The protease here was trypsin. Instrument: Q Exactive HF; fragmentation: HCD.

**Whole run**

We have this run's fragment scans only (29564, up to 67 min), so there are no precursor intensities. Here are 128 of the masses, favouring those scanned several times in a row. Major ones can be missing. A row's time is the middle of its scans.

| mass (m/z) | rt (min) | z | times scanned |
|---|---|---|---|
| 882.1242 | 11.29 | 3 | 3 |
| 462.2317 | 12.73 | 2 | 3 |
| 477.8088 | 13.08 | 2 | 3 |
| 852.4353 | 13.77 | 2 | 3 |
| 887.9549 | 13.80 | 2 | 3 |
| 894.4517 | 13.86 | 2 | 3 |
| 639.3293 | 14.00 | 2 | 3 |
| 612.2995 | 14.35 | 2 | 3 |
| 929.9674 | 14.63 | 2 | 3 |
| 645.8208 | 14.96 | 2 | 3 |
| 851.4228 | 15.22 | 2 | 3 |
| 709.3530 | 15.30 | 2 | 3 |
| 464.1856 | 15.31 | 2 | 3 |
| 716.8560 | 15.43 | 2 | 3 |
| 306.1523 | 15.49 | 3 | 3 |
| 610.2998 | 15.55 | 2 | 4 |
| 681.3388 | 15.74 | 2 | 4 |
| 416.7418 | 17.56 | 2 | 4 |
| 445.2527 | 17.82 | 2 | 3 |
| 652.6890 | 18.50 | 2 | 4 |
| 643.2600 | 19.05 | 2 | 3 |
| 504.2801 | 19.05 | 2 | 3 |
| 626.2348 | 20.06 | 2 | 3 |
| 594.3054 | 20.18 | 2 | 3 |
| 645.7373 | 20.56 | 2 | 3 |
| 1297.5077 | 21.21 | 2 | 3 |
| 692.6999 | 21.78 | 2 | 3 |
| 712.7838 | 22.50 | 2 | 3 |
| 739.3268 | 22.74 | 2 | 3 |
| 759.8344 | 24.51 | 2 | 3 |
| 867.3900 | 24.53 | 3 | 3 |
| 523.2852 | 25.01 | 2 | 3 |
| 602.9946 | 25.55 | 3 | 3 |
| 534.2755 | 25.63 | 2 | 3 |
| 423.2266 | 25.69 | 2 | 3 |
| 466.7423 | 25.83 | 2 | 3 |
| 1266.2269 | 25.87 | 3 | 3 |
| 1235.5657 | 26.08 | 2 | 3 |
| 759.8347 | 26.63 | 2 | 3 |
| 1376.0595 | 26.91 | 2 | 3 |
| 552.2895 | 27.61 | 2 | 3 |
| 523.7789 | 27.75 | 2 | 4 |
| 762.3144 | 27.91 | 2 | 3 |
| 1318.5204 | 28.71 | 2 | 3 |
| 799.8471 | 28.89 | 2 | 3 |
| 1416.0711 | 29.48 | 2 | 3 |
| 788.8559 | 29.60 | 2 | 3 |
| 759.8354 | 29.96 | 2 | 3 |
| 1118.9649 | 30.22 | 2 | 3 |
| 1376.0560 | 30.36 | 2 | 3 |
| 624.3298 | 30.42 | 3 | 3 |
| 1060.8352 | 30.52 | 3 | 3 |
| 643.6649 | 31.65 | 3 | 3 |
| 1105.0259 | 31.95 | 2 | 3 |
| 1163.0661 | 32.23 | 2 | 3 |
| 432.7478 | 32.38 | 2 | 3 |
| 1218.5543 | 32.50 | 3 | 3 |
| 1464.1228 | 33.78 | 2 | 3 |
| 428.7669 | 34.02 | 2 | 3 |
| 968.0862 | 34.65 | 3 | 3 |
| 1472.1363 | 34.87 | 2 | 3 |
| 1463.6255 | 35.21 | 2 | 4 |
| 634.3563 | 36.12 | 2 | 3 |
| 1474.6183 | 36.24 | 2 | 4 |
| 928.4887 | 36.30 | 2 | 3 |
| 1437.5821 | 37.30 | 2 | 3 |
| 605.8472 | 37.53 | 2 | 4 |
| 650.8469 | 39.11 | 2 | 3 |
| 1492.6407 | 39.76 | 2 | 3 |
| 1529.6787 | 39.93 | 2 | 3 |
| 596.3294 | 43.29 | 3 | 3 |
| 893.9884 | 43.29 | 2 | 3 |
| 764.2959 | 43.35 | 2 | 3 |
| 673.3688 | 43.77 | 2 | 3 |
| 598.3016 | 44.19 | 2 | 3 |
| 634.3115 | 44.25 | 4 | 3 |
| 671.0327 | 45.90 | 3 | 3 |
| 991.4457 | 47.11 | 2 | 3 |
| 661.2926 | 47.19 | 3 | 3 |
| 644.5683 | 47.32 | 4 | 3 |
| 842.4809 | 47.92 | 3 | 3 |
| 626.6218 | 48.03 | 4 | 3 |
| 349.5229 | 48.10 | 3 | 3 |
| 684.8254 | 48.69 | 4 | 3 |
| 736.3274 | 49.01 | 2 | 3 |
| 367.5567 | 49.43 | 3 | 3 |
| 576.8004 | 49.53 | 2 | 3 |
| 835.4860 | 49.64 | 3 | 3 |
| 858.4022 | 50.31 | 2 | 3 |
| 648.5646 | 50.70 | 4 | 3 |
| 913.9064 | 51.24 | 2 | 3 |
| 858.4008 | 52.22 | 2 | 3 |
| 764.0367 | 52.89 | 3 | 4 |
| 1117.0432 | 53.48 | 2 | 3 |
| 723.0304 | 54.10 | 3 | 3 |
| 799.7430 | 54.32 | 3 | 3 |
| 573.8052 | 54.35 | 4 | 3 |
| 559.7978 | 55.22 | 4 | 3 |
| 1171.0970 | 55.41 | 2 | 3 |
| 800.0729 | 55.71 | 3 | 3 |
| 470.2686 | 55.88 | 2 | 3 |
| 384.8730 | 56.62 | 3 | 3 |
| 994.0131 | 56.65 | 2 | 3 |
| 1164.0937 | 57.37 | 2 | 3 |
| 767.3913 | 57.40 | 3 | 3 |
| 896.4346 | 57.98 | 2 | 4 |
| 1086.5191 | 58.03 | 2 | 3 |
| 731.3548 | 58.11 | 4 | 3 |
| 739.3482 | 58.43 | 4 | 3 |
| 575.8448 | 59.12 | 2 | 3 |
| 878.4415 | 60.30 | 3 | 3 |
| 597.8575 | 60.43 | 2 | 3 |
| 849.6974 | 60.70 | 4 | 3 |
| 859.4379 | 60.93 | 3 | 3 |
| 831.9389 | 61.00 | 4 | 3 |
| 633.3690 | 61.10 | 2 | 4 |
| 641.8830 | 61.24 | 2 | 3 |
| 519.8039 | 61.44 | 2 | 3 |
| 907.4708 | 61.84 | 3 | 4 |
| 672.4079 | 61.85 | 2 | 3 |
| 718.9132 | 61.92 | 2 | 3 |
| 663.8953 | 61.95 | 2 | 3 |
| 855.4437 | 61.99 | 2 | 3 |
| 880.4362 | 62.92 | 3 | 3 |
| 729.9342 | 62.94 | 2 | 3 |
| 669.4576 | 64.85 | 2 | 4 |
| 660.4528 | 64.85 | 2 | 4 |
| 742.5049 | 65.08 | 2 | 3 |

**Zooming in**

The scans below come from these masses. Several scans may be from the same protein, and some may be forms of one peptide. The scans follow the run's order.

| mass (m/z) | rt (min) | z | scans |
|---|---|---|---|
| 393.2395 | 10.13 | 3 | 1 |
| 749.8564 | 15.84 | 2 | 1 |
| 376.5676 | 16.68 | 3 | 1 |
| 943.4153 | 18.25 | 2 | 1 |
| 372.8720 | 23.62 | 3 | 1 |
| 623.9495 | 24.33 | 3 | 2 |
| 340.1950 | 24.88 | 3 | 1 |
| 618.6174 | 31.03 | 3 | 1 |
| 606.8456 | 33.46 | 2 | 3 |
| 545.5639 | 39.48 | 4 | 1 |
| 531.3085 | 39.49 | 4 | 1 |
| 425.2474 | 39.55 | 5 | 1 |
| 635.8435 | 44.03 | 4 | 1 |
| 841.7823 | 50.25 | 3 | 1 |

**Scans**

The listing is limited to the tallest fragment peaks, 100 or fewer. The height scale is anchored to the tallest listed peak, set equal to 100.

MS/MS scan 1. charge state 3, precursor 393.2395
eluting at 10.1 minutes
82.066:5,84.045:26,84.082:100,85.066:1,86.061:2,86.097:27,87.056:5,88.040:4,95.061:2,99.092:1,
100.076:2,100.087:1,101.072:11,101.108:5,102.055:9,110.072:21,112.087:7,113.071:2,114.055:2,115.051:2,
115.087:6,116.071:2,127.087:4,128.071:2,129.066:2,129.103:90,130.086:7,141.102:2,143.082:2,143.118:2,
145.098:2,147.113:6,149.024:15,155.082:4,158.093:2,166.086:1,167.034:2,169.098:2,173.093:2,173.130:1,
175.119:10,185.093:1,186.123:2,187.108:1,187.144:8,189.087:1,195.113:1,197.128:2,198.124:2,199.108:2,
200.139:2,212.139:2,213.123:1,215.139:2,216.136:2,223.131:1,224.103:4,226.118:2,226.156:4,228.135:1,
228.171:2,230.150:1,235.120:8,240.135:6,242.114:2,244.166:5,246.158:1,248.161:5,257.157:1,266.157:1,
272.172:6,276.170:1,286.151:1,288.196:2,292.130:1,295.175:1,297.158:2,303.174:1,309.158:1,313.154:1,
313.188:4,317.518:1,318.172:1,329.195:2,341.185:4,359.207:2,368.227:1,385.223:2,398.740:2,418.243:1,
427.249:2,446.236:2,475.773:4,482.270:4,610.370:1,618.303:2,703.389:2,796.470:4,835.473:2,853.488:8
Suggested sequence: VKPGSVKPHTK
Probability correct: 90%
Competing matches: none found
Labelled peaks:
imm K-NH3 84.082
imm K 101.108
imm H 110.072
y2-NH3²⁺ 116.071
y1-H2O 129.103
y1-NH3 130.086
y1 147.113
b2 228.171
y2-H2O 230.150
y2 248.161
y9³⁺ 317.518
y3 385.223
y7²⁺ 398.740
y8-H2O²⁺ 418.243
y8²⁺ 427.249
y9²⁺ 475.773
y4 482.270
y5 610.370
y7 796.470
y8-H2O 835.473
y8 853.488

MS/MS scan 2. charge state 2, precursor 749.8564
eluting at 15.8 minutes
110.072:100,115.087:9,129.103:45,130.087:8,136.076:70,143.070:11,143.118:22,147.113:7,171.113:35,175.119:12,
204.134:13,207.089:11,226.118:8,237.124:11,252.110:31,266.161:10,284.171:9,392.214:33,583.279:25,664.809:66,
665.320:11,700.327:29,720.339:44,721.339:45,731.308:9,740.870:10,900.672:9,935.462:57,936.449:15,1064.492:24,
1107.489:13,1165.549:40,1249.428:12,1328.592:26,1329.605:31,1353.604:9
Suggested sequence: VAYTEGSARGDTSGK
Probability correct: 99%
Competing matches: none found
Labelled peaks:
y1-H2O 129.103
y1-NH3 130.087
imm Y 136.076
a2 143.118
y1 147.113
b2 171.113
y2 204.134
y4 392.214
y12²⁺ 583.279
y13²⁺ 664.809
y14²⁺ 700.327
b9 935.462
y11 1064.492
b11 1107.489
y12 1165.549
y13 1328.592
y13 iso1 1329.605

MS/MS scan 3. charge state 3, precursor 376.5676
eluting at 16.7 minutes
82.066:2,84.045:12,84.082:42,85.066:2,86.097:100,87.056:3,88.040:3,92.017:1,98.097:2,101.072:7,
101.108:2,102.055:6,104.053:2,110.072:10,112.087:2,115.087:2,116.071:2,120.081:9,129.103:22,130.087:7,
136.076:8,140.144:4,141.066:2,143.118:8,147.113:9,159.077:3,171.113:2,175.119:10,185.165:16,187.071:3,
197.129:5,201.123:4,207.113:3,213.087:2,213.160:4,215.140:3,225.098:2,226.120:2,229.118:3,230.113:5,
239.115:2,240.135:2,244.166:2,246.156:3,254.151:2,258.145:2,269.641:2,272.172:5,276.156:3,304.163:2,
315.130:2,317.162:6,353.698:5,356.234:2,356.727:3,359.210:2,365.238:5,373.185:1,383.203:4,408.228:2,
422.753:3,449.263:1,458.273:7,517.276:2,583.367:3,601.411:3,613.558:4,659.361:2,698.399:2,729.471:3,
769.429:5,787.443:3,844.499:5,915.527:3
Suggested sequence: LVADQIRGKK
Probability correct: 99%
Competing matches: none found
Labelled peaks:
imm Q-NH3 84.045
imm K-NH3 84.082
imm L/I 86.097
imm D 88.040
imm Q 101.072
imm K 101.108
imm R-NH3 112.087
y1-H2O 129.103
y1-NH3 130.087
y1 147.113
a2 185.165
b2 213.160
internal ADQ 315.130
y6-NH3²⁺ 356.727
y6²⁺ 365.238
y7²⁺ 422.753
y8-H2O²⁺ 449.263
y8²⁺ 458.273
y5 601.411
y6 729.471
y7 844.499
y8 915.527

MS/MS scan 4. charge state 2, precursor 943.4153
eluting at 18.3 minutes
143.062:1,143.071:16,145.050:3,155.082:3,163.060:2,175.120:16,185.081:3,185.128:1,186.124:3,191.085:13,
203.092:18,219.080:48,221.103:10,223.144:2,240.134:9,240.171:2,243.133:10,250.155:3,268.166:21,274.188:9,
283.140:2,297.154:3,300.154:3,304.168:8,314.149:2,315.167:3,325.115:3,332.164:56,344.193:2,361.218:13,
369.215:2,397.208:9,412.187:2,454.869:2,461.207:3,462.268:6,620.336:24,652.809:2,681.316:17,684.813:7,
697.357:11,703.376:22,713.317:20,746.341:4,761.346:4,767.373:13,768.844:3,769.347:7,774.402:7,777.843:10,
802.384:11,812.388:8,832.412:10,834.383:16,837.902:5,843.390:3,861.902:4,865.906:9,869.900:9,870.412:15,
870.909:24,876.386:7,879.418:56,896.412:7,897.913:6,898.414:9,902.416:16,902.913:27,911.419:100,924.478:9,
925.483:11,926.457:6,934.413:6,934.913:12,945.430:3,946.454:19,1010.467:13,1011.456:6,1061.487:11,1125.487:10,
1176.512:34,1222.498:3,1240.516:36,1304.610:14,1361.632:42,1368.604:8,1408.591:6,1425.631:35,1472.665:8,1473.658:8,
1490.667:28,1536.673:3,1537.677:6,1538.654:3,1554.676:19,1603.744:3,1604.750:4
Suggested sequence: M[+15.9949]ALEGKDDNEM[+15.9949]GTTSVR
Probability correct: 99%
Competing matches: none found
Labelled peaks:
b2-CH4SO 155.082
y1 175.120
a2 191.085
b2 219.080
b3-CH4SO 268.166
y2 274.188
internal EGK-H2O 297.154
internal LEG 300.154
a3 304.168
b3-H2O 314.149
internal EGK 315.167
b3 332.164
y3-NH3 344.193
y3 361.218
b4-CH4SO 397.208
b4 461.207
y4 462.268
y6 620.336
y12-CH4SO²⁺ 652.809
y13-CH4SO²⁺ 681.316
y12²⁺ 684.813
b7-CH4SO 697.357
y7-CH4SO 703.376
y13²⁺ 713.317
b7 761.346
y7 767.373
y14-H2O²⁺ 768.844
y14²⁺ 777.843
y15-CH4SO²⁺ 802.384
y8-CH4SO 832.412
y15²⁺ 834.383
y16-CH4SO²⁺ 837.902
y16²⁺ 869.900
b8 876.386
y8 896.412
prec-CH4SO²⁺ 911.419
prec-H2O²⁺ 934.413
prec-NH3²⁺ 934.913
y9 1010.467
y10-CH4SO 1061.487
y10 1125.487
y11-CH4SO 1176.512
y11-H2O 1222.498
y11 1240.516
y12-CH4SO 1304.610
y13-CH4SO 1361.632
y12 1368.604
y13-NH3 1408.591
y13 1425.631
y14-CH4SO 1490.667
y14-H2O 1536.673
y14 1554.676

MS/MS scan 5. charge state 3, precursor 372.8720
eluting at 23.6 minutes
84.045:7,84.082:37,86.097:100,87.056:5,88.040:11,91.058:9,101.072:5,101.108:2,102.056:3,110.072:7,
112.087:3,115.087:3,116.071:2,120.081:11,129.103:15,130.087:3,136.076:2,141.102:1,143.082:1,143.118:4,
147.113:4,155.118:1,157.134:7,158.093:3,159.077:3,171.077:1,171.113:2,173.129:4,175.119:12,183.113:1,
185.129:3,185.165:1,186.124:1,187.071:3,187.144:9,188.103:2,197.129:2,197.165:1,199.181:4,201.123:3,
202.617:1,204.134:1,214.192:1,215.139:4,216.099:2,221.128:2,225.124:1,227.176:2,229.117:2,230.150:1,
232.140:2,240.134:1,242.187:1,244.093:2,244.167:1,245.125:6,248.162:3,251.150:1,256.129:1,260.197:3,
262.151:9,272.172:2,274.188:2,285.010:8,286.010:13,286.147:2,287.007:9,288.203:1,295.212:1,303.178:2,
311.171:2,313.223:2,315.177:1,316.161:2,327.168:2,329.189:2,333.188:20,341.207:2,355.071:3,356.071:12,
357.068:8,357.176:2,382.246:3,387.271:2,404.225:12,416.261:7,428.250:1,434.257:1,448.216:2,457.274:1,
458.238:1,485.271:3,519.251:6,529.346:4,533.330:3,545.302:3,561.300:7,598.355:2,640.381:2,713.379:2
Suggested sequence: KIADGLDAASR
Probability correct: 99%
Competing matches: none found
Labelled peaks:
imm K-NH3 84.082
imm L/I 86.097
imm D 88.040
a1 101.108
imm R-NH3 112.087
y1-NH3 158.093
y1 175.119
y4²⁺ 202.617
a2 214.192
b2 242.187
internal ADG 244.093
y2-NH3 245.125
y2 262.151
b3-H2O 295.212
b3 313.223
y3-H2O 315.177
y3-NH3 316.161
y3 333.188
internal IADG 357.176
y4 404.225
b4 428.250
a5 457.274
b5 485.271
y5 519.251
b6 598.355
b7 713.379

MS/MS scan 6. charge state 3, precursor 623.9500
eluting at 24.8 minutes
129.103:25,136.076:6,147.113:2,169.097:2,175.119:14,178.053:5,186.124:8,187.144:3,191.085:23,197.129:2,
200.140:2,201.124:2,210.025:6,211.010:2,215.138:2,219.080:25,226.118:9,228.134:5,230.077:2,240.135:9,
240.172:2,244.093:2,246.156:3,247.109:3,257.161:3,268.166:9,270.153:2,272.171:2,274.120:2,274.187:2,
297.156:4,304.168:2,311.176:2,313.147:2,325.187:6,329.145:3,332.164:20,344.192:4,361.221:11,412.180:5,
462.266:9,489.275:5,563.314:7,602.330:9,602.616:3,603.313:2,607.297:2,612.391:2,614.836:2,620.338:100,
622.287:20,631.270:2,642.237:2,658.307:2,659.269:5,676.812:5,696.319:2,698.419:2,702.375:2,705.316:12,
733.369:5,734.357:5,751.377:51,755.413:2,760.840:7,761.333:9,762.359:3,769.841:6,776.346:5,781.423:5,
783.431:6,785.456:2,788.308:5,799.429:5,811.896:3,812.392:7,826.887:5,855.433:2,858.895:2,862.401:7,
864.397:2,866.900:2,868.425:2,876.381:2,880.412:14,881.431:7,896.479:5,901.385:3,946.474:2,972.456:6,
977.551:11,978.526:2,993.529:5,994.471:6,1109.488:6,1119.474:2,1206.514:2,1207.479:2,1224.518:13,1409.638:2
Compared with scan 4, this peptide measures about 15.99 Da lighter. Shared peaks include scan 4's b2, b3, b8, y1, y2, y3, y4 and y6. Moved by the same mass: scan 4's y7 to 751.377, y8 to 880.412, y9 to 994.471, y10 to 1109.488, y11 to 1224.518.
Suggested sequence: M[+15.9949]ALEGKDDNEMGTTSVR
Probability correct: 99%
Competing matches: none found
Labelled peaks:
y1 175.119
internal GK 186.124
a2 191.085
b2 219.080
internal DN 230.077
internal NE 244.093
y2-NH3 257.161
b3-CH4SO 268.166
y2 274.187
a3 304.168
b3 332.164
y3-NH3 344.192
y3 361.221
y4 462.266
y5 563.314
y6-H2O 602.330
prec-CH4SO³⁺ 602.616
y6-NH3 603.313
y6 620.338
y12²⁺ 676.812
y13-H2O²⁺ 696.319
y13²⁺ 705.316
y7-H2O 733.369
y7-NH3 734.357
y7 751.377
y14-H2O²⁺ 760.840
y14-NH3²⁺ 761.333
y14²⁺ 769.841
y8-H2O 862.401
b8 876.381
y8 880.412
y9 994.471
y10 1109.488
b10 1119.474
y11-H2O 1206.514
y11-NH3 1207.479
y11 1224.518
y13 1409.638

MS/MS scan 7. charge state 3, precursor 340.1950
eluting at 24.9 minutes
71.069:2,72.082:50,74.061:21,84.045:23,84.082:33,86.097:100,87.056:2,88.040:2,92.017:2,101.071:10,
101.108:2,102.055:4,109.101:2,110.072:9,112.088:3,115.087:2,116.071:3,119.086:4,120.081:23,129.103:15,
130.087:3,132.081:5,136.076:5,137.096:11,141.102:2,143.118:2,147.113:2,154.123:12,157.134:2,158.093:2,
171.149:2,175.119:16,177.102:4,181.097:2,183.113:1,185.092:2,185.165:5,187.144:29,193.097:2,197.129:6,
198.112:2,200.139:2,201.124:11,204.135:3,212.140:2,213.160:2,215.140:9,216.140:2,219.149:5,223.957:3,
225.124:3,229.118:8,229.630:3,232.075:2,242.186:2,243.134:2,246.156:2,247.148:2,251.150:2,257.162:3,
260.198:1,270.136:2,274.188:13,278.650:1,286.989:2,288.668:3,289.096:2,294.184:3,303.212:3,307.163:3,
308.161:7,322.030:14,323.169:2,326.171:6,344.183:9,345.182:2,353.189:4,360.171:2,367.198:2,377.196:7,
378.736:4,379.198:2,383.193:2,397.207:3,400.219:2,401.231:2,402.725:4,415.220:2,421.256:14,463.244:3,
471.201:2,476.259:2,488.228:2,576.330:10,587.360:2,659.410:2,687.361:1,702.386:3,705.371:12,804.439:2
Suggested sequence: TIVELC[+57.0215]KR
Probability correct: 99%
Competing matches: none found
Labelled peaks:
imm V 72.082
a1 74.061
imm E-H2O 84.045
imm K-NH3 84.082
imm L/I 86.097
imm K 101.108
imm E 102.055
imm R-NH3 112.088
y1-NH3 158.093
y1 175.119
internal IV-CO 185.165
a2 187.144
b2-H2O 197.129
internal VE-CO 201.124
internal IV 213.160
b2 215.140
internal EL-H2O 225.124
internal VE 229.118
internal EL 243.134
y4²⁺ 288.668
y2 303.212
y5-H2O²⁺ 344.183
y5²⁺ 353.189
y6²⁺ 402.725
y3 463.244
y4 576.330
y5-H2O 687.361
y5 705.371
y6 804.439

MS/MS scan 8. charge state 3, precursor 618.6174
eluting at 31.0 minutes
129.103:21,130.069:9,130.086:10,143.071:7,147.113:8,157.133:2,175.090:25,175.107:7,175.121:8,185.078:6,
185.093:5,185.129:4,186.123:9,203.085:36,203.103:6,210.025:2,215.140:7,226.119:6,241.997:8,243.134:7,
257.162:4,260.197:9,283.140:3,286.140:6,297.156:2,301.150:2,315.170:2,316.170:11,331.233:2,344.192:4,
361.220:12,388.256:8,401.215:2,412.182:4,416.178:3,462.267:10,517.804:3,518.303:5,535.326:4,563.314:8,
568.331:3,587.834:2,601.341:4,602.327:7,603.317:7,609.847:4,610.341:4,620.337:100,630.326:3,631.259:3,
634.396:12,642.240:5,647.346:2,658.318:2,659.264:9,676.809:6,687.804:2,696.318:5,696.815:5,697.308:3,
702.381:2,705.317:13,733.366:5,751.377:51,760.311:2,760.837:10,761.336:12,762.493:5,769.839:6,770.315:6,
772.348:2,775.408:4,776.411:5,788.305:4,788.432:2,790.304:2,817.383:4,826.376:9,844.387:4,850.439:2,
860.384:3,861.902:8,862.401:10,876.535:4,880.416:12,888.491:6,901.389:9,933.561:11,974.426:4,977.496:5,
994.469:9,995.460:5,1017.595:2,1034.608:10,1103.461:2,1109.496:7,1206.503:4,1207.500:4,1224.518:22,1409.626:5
Compared with scan 6, this peptide measures about 16.00 Da lighter. The peaks in common include that scan's y8, y9, y10, y11, y12²⁺, y13, y13²⁺ and y14²⁺. Shifted by that mass: scan 6's b2 to 203.085, b3 to 316.170, b8 to 860.384, b10 to 1103.461.
Suggested sequence: MALEGKDDNEMGTTSVR
Probability correct: 99%
Competing matches: none found
Labelled peaks:
internal AL-CO 157.133
a2 175.090
internal TT-CO 175.107
y1 175.121
internal TT-H2O 185.093
internal AL 185.129
internal GK 186.123
b2 203.085
internal TT 203.103
internal LE-CO 215.140
internal LE 243.134
y2-NH3 257.162
internal GKD 301.150
b3 316.170
y3-NH3 344.192
y3 361.220
internal GKDD 416.178
y4 462.267
y5 563.314
y6-H2O 602.327
y6-NH3 603.317
y6 620.337
b6 630.326
y12²⁺ 676.809
y13-H2O²⁺ 696.318
y13-NH3²⁺ 696.815
y13²⁺ 705.317
y7-H2O 733.366
y7 751.377
y14-H2O²⁺ 760.837
y14-NH3²⁺ 761.336
y14²⁺ 769.839
y15-H2O²⁺ 817.383
y15²⁺ 826.376
b8 860.384
y16²⁺ 861.902
y8-H2O 862.401
y8 880.416
b9 974.426
y9 994.469
b10 1103.461
y10 1109.496
y11-H2O 1206.503
y11-NH3 1207.500
y11 1224.518
y13 1409.626

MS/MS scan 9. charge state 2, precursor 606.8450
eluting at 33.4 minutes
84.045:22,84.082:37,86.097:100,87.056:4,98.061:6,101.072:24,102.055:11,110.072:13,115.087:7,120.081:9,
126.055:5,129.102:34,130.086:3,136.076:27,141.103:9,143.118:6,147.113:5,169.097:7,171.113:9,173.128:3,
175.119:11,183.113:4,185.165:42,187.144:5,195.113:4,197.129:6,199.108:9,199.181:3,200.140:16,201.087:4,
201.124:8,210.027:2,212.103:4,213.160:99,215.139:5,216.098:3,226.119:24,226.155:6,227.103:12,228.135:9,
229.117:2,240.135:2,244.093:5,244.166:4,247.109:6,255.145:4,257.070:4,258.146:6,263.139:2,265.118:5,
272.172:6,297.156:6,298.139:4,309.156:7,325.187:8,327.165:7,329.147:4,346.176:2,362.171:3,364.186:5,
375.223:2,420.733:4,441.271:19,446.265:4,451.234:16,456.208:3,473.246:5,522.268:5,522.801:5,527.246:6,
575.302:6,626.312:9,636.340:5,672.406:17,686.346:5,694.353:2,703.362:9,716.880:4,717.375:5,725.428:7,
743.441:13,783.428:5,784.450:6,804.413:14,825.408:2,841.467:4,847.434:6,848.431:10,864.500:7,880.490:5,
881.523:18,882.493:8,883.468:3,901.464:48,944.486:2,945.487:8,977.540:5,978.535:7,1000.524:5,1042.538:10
Suggested sequence: VLVPTQEAVQ[+0.9840]K
Probability correct: 98%
Competing matches: none found
Labelled peaks:
imm E-H2O 84.045
imm K-NH3 84.082
imm L/I 86.097
imm Q 101.072
imm E 102.055
y1-H2O 129.102
y1-NH3 130.086
y1 147.113
a2 185.165
b2 213.160
y2-H2O 258.146
internal PTQ-H2O 309.156
internal PTQ 327.165
internal QEA 329.147
y3 375.223
y4 446.265
y8²⁺ 451.234
internal PTQE 456.208
internal PTQEA 527.246
y5 575.302
internal PTQEAV 626.312
y6-NH3 686.346
y6 703.362
y7 804.413
y8 901.464
y9 1000.524

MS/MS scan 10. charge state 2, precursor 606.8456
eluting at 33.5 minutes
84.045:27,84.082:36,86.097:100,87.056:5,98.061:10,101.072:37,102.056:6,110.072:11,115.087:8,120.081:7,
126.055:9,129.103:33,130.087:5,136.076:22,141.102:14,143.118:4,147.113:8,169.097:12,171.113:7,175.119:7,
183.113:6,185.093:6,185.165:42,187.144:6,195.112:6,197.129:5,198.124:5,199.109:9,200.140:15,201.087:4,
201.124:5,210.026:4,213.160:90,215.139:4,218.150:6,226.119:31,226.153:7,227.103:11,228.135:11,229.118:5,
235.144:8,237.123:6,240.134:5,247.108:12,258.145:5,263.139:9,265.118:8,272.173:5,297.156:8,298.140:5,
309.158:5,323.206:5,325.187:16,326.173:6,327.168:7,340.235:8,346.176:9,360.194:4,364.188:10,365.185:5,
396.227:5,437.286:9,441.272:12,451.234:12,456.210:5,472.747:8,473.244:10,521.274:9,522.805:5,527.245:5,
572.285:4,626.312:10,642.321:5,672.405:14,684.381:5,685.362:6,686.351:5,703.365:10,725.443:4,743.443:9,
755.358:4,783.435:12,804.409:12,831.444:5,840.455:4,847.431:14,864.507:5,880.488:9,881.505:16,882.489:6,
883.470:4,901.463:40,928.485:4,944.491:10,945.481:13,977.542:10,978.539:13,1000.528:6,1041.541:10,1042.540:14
Same precursor as scan 9 and at about the same time. The peaks in common include scan 9's b2, y1, y6, y7, y8, y8²⁺ and y9.
Suggested sequence: VLVPTQEAVQ[+0.9840]K
Probability correct: 60%
Competing matches: VLVPTQ[+0.9840]EAVQK (35%)
The peaks do not settle the modification site.
Labelled peaks for the first candidate:
imm E-H2O 84.045
imm K-NH3 84.082
imm L/I 86.097
imm Q 101.072
imm E 102.056
y1-H2O 129.103
y1-NH3 130.087
y1 147.113
a2 185.165
b2 213.160
y2-H2O 258.145
internal PTQ-H2O 309.158
internal PTQ 327.168
y8²⁺ 451.234
internal PTQE 456.210
internal PTQEA 527.245
internal PTQEAV 626.312
y6 703.365
y7 804.409
y8 901.463
y9 1000.528

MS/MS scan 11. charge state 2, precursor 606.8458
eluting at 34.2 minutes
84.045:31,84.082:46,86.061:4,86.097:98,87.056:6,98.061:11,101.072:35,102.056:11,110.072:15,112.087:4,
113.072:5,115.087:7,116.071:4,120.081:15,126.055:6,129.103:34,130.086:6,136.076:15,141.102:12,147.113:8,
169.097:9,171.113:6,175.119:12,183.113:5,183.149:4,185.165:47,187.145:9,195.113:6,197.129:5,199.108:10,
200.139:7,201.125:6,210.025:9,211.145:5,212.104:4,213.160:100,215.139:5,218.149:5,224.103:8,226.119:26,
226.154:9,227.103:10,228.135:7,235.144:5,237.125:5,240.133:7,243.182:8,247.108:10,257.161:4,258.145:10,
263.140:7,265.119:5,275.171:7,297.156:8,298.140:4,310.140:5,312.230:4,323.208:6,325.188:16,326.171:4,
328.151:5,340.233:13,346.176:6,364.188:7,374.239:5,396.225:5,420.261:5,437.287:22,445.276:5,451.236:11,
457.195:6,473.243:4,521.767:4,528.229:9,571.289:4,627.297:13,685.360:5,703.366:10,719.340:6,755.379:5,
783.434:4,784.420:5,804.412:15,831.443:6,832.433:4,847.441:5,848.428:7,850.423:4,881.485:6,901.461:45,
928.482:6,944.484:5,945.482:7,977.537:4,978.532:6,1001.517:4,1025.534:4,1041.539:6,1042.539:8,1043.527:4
The same precursor as scan 9. A modification may sit on another residue here, which would move the fragments between the two sites. Shared peaks include scan 9's b2, y1, y6, y7, y8 and y8²⁺.
Suggested sequence: VLVPTQ[+0.9840]EAVQK
Probability correct: 98%
Competing matches: none found
Labelled peaks:
imm E-H2O 84.045
imm K-NH3 84.082
imm L/I 86.097
imm Q 101.072
imm E 102.056
y1-H2O 129.103
y1-NH3 130.086
y1 147.113
a2 185.165
b2 213.160
y2-H2O 257.161
y2-NH3 258.145
y2 275.171
internal PTQ[+0.9840]-H2O 310.140
b3 312.230
internal PTQ[+0.9840] 328.151
y3 374.239
y4 445.276
y8²⁺ 451.236
internal PTQ[+0.9840]E 457.195
internal PTQ[+0.9840]EA 528.229
internal PTQ[+0.9840]EAV 627.297
y6-H2O 685.360
y6 703.366
y7 804.412
y8 901.461

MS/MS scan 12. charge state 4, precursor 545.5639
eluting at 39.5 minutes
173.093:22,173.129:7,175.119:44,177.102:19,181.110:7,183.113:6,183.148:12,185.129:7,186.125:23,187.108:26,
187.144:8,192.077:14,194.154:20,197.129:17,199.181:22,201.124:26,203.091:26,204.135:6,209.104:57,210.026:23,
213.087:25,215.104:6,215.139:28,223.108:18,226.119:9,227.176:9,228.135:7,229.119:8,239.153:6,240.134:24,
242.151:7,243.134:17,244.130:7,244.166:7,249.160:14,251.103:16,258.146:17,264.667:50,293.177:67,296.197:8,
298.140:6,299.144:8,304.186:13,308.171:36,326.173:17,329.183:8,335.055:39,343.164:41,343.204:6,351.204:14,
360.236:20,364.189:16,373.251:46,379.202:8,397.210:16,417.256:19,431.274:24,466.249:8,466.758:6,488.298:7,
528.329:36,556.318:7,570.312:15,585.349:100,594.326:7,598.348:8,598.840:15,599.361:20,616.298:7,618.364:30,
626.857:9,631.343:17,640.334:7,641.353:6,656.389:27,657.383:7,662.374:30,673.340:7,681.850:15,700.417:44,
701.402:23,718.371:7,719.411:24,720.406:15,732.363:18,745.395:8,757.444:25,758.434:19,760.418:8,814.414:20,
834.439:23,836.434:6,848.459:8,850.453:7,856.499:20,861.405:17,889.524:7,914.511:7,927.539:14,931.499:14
Suggested sequence: AHVTK[+57.0215]PVVSYIAGVTAPAGKR
Probability correct: 70%
Competing matches: something unlisted (30%)
Labelled peaks:
y1 175.119
a2 181.110
b2 209.104
internal PAG 226.119
internal AGV 228.135
internal APA 240.134
internal IAG 242.151
internal GVT 258.146
y5²⁺ 264.667
internal PVV 296.197
b3 308.171
internal AGVT 329.183
y3-NH3 343.204
y3 360.236
internal SYI 364.189
y4 431.274
y5 528.329
b10²⁺ 570.312
b5 594.326
y6 599.361
b11²⁺ 626.857
b12²⁺ 662.374
y7 700.417
y9 856.499
b8 889.524
y10 927.539

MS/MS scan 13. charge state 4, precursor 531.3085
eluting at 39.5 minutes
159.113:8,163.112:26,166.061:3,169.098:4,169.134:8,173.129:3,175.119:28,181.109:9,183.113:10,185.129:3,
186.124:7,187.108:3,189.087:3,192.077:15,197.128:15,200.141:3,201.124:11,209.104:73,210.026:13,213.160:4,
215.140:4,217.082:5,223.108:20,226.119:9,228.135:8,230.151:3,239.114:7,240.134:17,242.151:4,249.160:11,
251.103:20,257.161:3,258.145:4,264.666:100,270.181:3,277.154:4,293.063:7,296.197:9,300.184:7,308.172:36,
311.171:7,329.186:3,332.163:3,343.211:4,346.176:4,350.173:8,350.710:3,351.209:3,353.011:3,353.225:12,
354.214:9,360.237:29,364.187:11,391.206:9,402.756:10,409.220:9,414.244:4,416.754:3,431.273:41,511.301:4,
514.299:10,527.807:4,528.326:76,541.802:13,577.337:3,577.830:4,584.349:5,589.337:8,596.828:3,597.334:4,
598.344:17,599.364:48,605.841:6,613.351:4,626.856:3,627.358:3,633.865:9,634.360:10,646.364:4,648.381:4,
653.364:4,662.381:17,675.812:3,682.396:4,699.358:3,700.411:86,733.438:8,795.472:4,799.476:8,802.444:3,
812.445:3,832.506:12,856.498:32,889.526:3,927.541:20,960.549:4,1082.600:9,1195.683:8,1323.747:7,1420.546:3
Suggested sequence: AHVTKPVVSYIAGVTAPAGKR
Probability correct: 99%
Competing matches: none found
Labelled peaks:
internal VS-CO 159.113
internal AP 169.098
internal PV-CO 169.134
internal VT-CO 173.129
y1 175.119
a2 181.109
internal VT-H2O 183.113
internal IA 185.129
internal GK 186.124
internal VS 187.108
internal PV 197.128
internal VT 201.124
b2 209.104
internal SY-CO 223.108
internal PAG 226.119
internal AGV 228.135
internal TK 230.151
internal APA 240.134
internal IAG 242.151
internal YI-CO 249.160
internal SY 251.103
internal AGK 257.161
internal GVT 258.145
y5²⁺ 264.666
internal YI 277.154
internal PVV 296.197
y6²⁺ 300.184
b3 308.172
internal VSY-H2O 332.163
y3-NH3 343.211
internal SYI-H2O 346.176
internal VSY 350.173
y7²⁺ 350.710
internal PAGK 354.214
y3 360.237
internal SYI 364.187
b4-H2O 391.206
b4 409.220
y4-NH3 414.244
b8²⁺ 416.754
y4 431.273
y5-NH3 511.301
y5 528.326
b10²⁺ 541.802
b11-H2O²⁺ 589.337
b11²⁺ 598.344
y6 599.364
b12²⁺ 633.865
b13-H2O²⁺ 653.364
b13²⁺ 662.381
y7-H2O 682.396
y7 700.411
b7 733.438
y8 799.476
b8 832.506
y9 856.498
y10 927.541
b10 1082.600
b11 1195.683
b13 1323.747

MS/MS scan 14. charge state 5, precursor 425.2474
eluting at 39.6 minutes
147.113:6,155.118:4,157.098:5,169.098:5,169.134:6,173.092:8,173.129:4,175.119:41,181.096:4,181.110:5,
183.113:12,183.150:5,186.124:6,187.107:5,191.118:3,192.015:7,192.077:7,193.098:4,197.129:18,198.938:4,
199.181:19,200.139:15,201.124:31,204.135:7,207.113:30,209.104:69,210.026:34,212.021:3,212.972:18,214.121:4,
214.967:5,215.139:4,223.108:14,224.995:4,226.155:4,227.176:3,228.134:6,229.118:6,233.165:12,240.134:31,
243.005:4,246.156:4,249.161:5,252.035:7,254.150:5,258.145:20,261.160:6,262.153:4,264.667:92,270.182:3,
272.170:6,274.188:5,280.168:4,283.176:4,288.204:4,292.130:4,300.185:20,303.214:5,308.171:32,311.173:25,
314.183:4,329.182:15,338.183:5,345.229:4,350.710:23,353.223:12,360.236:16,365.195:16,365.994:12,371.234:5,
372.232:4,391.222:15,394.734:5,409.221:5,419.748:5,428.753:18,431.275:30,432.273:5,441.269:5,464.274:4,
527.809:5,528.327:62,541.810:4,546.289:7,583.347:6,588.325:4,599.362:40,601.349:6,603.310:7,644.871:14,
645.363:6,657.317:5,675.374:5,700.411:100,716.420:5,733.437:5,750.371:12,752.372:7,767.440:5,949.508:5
The same neutral mass as scan 13, in a different charge state and at about the same time. The peaks in common include that scan's y3, y4, y5, y5²⁺, y6, y6²⁺, y7 and y7²⁺.
Suggested sequence: AHVTKPVVSYIAGVTAPAGKR
Probability correct: 99%
Competing matches: none found
Labelled peaks:
internal GV 157.098
internal AP 169.098
internal PV-CO 169.134
internal TA 173.092
internal VT-CO 173.129
y1 175.119
a2 181.110
internal VT-H2O 183.113
internal GK 186.124
internal VS 187.107
internal PV 197.129
internal VT 201.124
b2 209.104
internal KP 226.155
internal AGV 228.134
internal APA 240.134
internal GVT 258.145
y5²⁺ 264.667
y6²⁺ 300.185
y2 303.214
b3 308.171
internal AGVT 329.182
internal HVT 338.183
y7²⁺ 350.710
y3 360.236
b4 409.221
y9-H2O²⁺ 419.748
y9²⁺ 428.753
y4 431.275
y10²⁺ 464.274
y5 528.327
b10²⁺ 541.810
internal PVVSY 546.289
y6 599.362
y7 700.411
b7 733.437

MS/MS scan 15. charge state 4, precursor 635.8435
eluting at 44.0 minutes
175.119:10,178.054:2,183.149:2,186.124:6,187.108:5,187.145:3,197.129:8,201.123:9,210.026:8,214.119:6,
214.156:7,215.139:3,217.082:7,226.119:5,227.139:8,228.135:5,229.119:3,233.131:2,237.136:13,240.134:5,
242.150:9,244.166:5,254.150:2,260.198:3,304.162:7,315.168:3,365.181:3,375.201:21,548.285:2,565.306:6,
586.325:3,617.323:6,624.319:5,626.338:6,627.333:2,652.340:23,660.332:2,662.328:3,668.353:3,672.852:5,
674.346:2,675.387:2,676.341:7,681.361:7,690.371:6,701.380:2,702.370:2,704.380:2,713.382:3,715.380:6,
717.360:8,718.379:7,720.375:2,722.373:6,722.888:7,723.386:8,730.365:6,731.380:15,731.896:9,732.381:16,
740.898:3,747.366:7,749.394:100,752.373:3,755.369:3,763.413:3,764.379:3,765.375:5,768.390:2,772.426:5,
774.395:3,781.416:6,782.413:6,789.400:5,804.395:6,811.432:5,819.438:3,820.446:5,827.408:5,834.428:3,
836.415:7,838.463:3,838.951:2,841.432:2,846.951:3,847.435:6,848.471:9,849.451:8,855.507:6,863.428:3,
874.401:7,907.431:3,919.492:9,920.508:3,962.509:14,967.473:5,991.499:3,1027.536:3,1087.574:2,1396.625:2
Suggested sequence: QLVSHKSISVNGQTVNVPSYQVR
Probability correct: 90%
Competing matches: none found
Labelled peaks:
y1 175.119
internal VN-CO 186.124
internal VS 187.108
internal VP 197.129
internal SI 201.123
internal VN 214.119
a2 214.156
internal QV 228.135
b2 242.150
internal TVN 315.168
y6²⁺ 375.201
b5-NH3 548.285
b5 565.306
b12-NH3²⁺ 617.323
y5 652.340
y12²⁺ 674.346
b6-H2O 675.387
b13-NH3²⁺ 681.361
y13-H2O²⁺ 722.373
y13²⁺ 731.380
b14-NH3²⁺ 731.896
y6-NH3 732.381
y6 749.394
b7-NH3 763.413
b15-NH3²⁺ 781.416
b16²⁺ 846.951
y7 848.471
y8 962.509

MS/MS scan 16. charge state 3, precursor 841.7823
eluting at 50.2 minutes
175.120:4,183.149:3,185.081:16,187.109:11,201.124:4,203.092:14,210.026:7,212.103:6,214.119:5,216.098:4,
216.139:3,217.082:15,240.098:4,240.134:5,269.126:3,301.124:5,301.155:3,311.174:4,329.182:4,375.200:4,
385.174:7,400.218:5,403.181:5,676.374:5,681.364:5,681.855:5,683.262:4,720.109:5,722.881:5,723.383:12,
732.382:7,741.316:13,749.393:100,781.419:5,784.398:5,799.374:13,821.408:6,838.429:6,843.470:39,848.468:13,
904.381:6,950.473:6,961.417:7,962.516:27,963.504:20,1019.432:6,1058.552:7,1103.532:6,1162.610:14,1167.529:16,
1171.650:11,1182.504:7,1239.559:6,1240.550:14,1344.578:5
Against scan 15, the neutral mass is about 17.02 Da lighter. Shared peaks include that scan's y1, y6, y6²⁺, y7 and y8. Shifted by that mass, divided by the ion's charge: that scan's b16²⁺ to 838.429.
Suggested sequence: [-17.0265]-QLVSHKSISVNGQTVNVPSYQVR
Probability correct: 90%
Competing matches: none found
Labelled peaks:
y1 175.120
internal NVP 311.174
internal QTV 329.182
y6²⁺ 375.200
b6 676.374
b13²⁺ 681.364
b14-H2O²⁺ 722.881
b14-NH3²⁺ 723.383
y6 749.393
b15²⁺ 781.419
b16²⁺ 838.429
y7 848.468
y8 962.516
y10 1162.610

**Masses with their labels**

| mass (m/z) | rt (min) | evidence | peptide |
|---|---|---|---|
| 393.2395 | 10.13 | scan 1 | VKPGSVKPHTK |
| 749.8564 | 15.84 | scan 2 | VAYTEGSARGDTSGK |
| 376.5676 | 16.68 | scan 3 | LVADQIRGKK |
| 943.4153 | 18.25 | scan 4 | M[+15.9949]ALEGKDDNEM[+15.9949]GTTSVR |
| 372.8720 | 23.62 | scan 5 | KIADGLDAASR |
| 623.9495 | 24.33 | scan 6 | M[+15.9949]ALEGKDDNEMGTTSVR |
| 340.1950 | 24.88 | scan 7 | TIVELC[+57.0215]KR |
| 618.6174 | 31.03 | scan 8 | MALEGKDDNEMGTTSVR |
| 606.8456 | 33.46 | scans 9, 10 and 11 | VLVPTQEAVQ[+0.9840]K |
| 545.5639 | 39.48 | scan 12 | AHVTK[+57.0215]PVVSYIAGVTAPAGKR (uncertain) |
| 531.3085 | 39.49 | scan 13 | AHVTKPVVSYIAGVTAPAGKR |
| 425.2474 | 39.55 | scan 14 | AHVTKPVVSYIAGVTAPAGKR |
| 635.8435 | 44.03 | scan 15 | QLVSHKSISVNGQTVNVPSYQVR |
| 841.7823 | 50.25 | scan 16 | [-17.0265]-QLVSHKSISVNGQTVNVPSYQVR |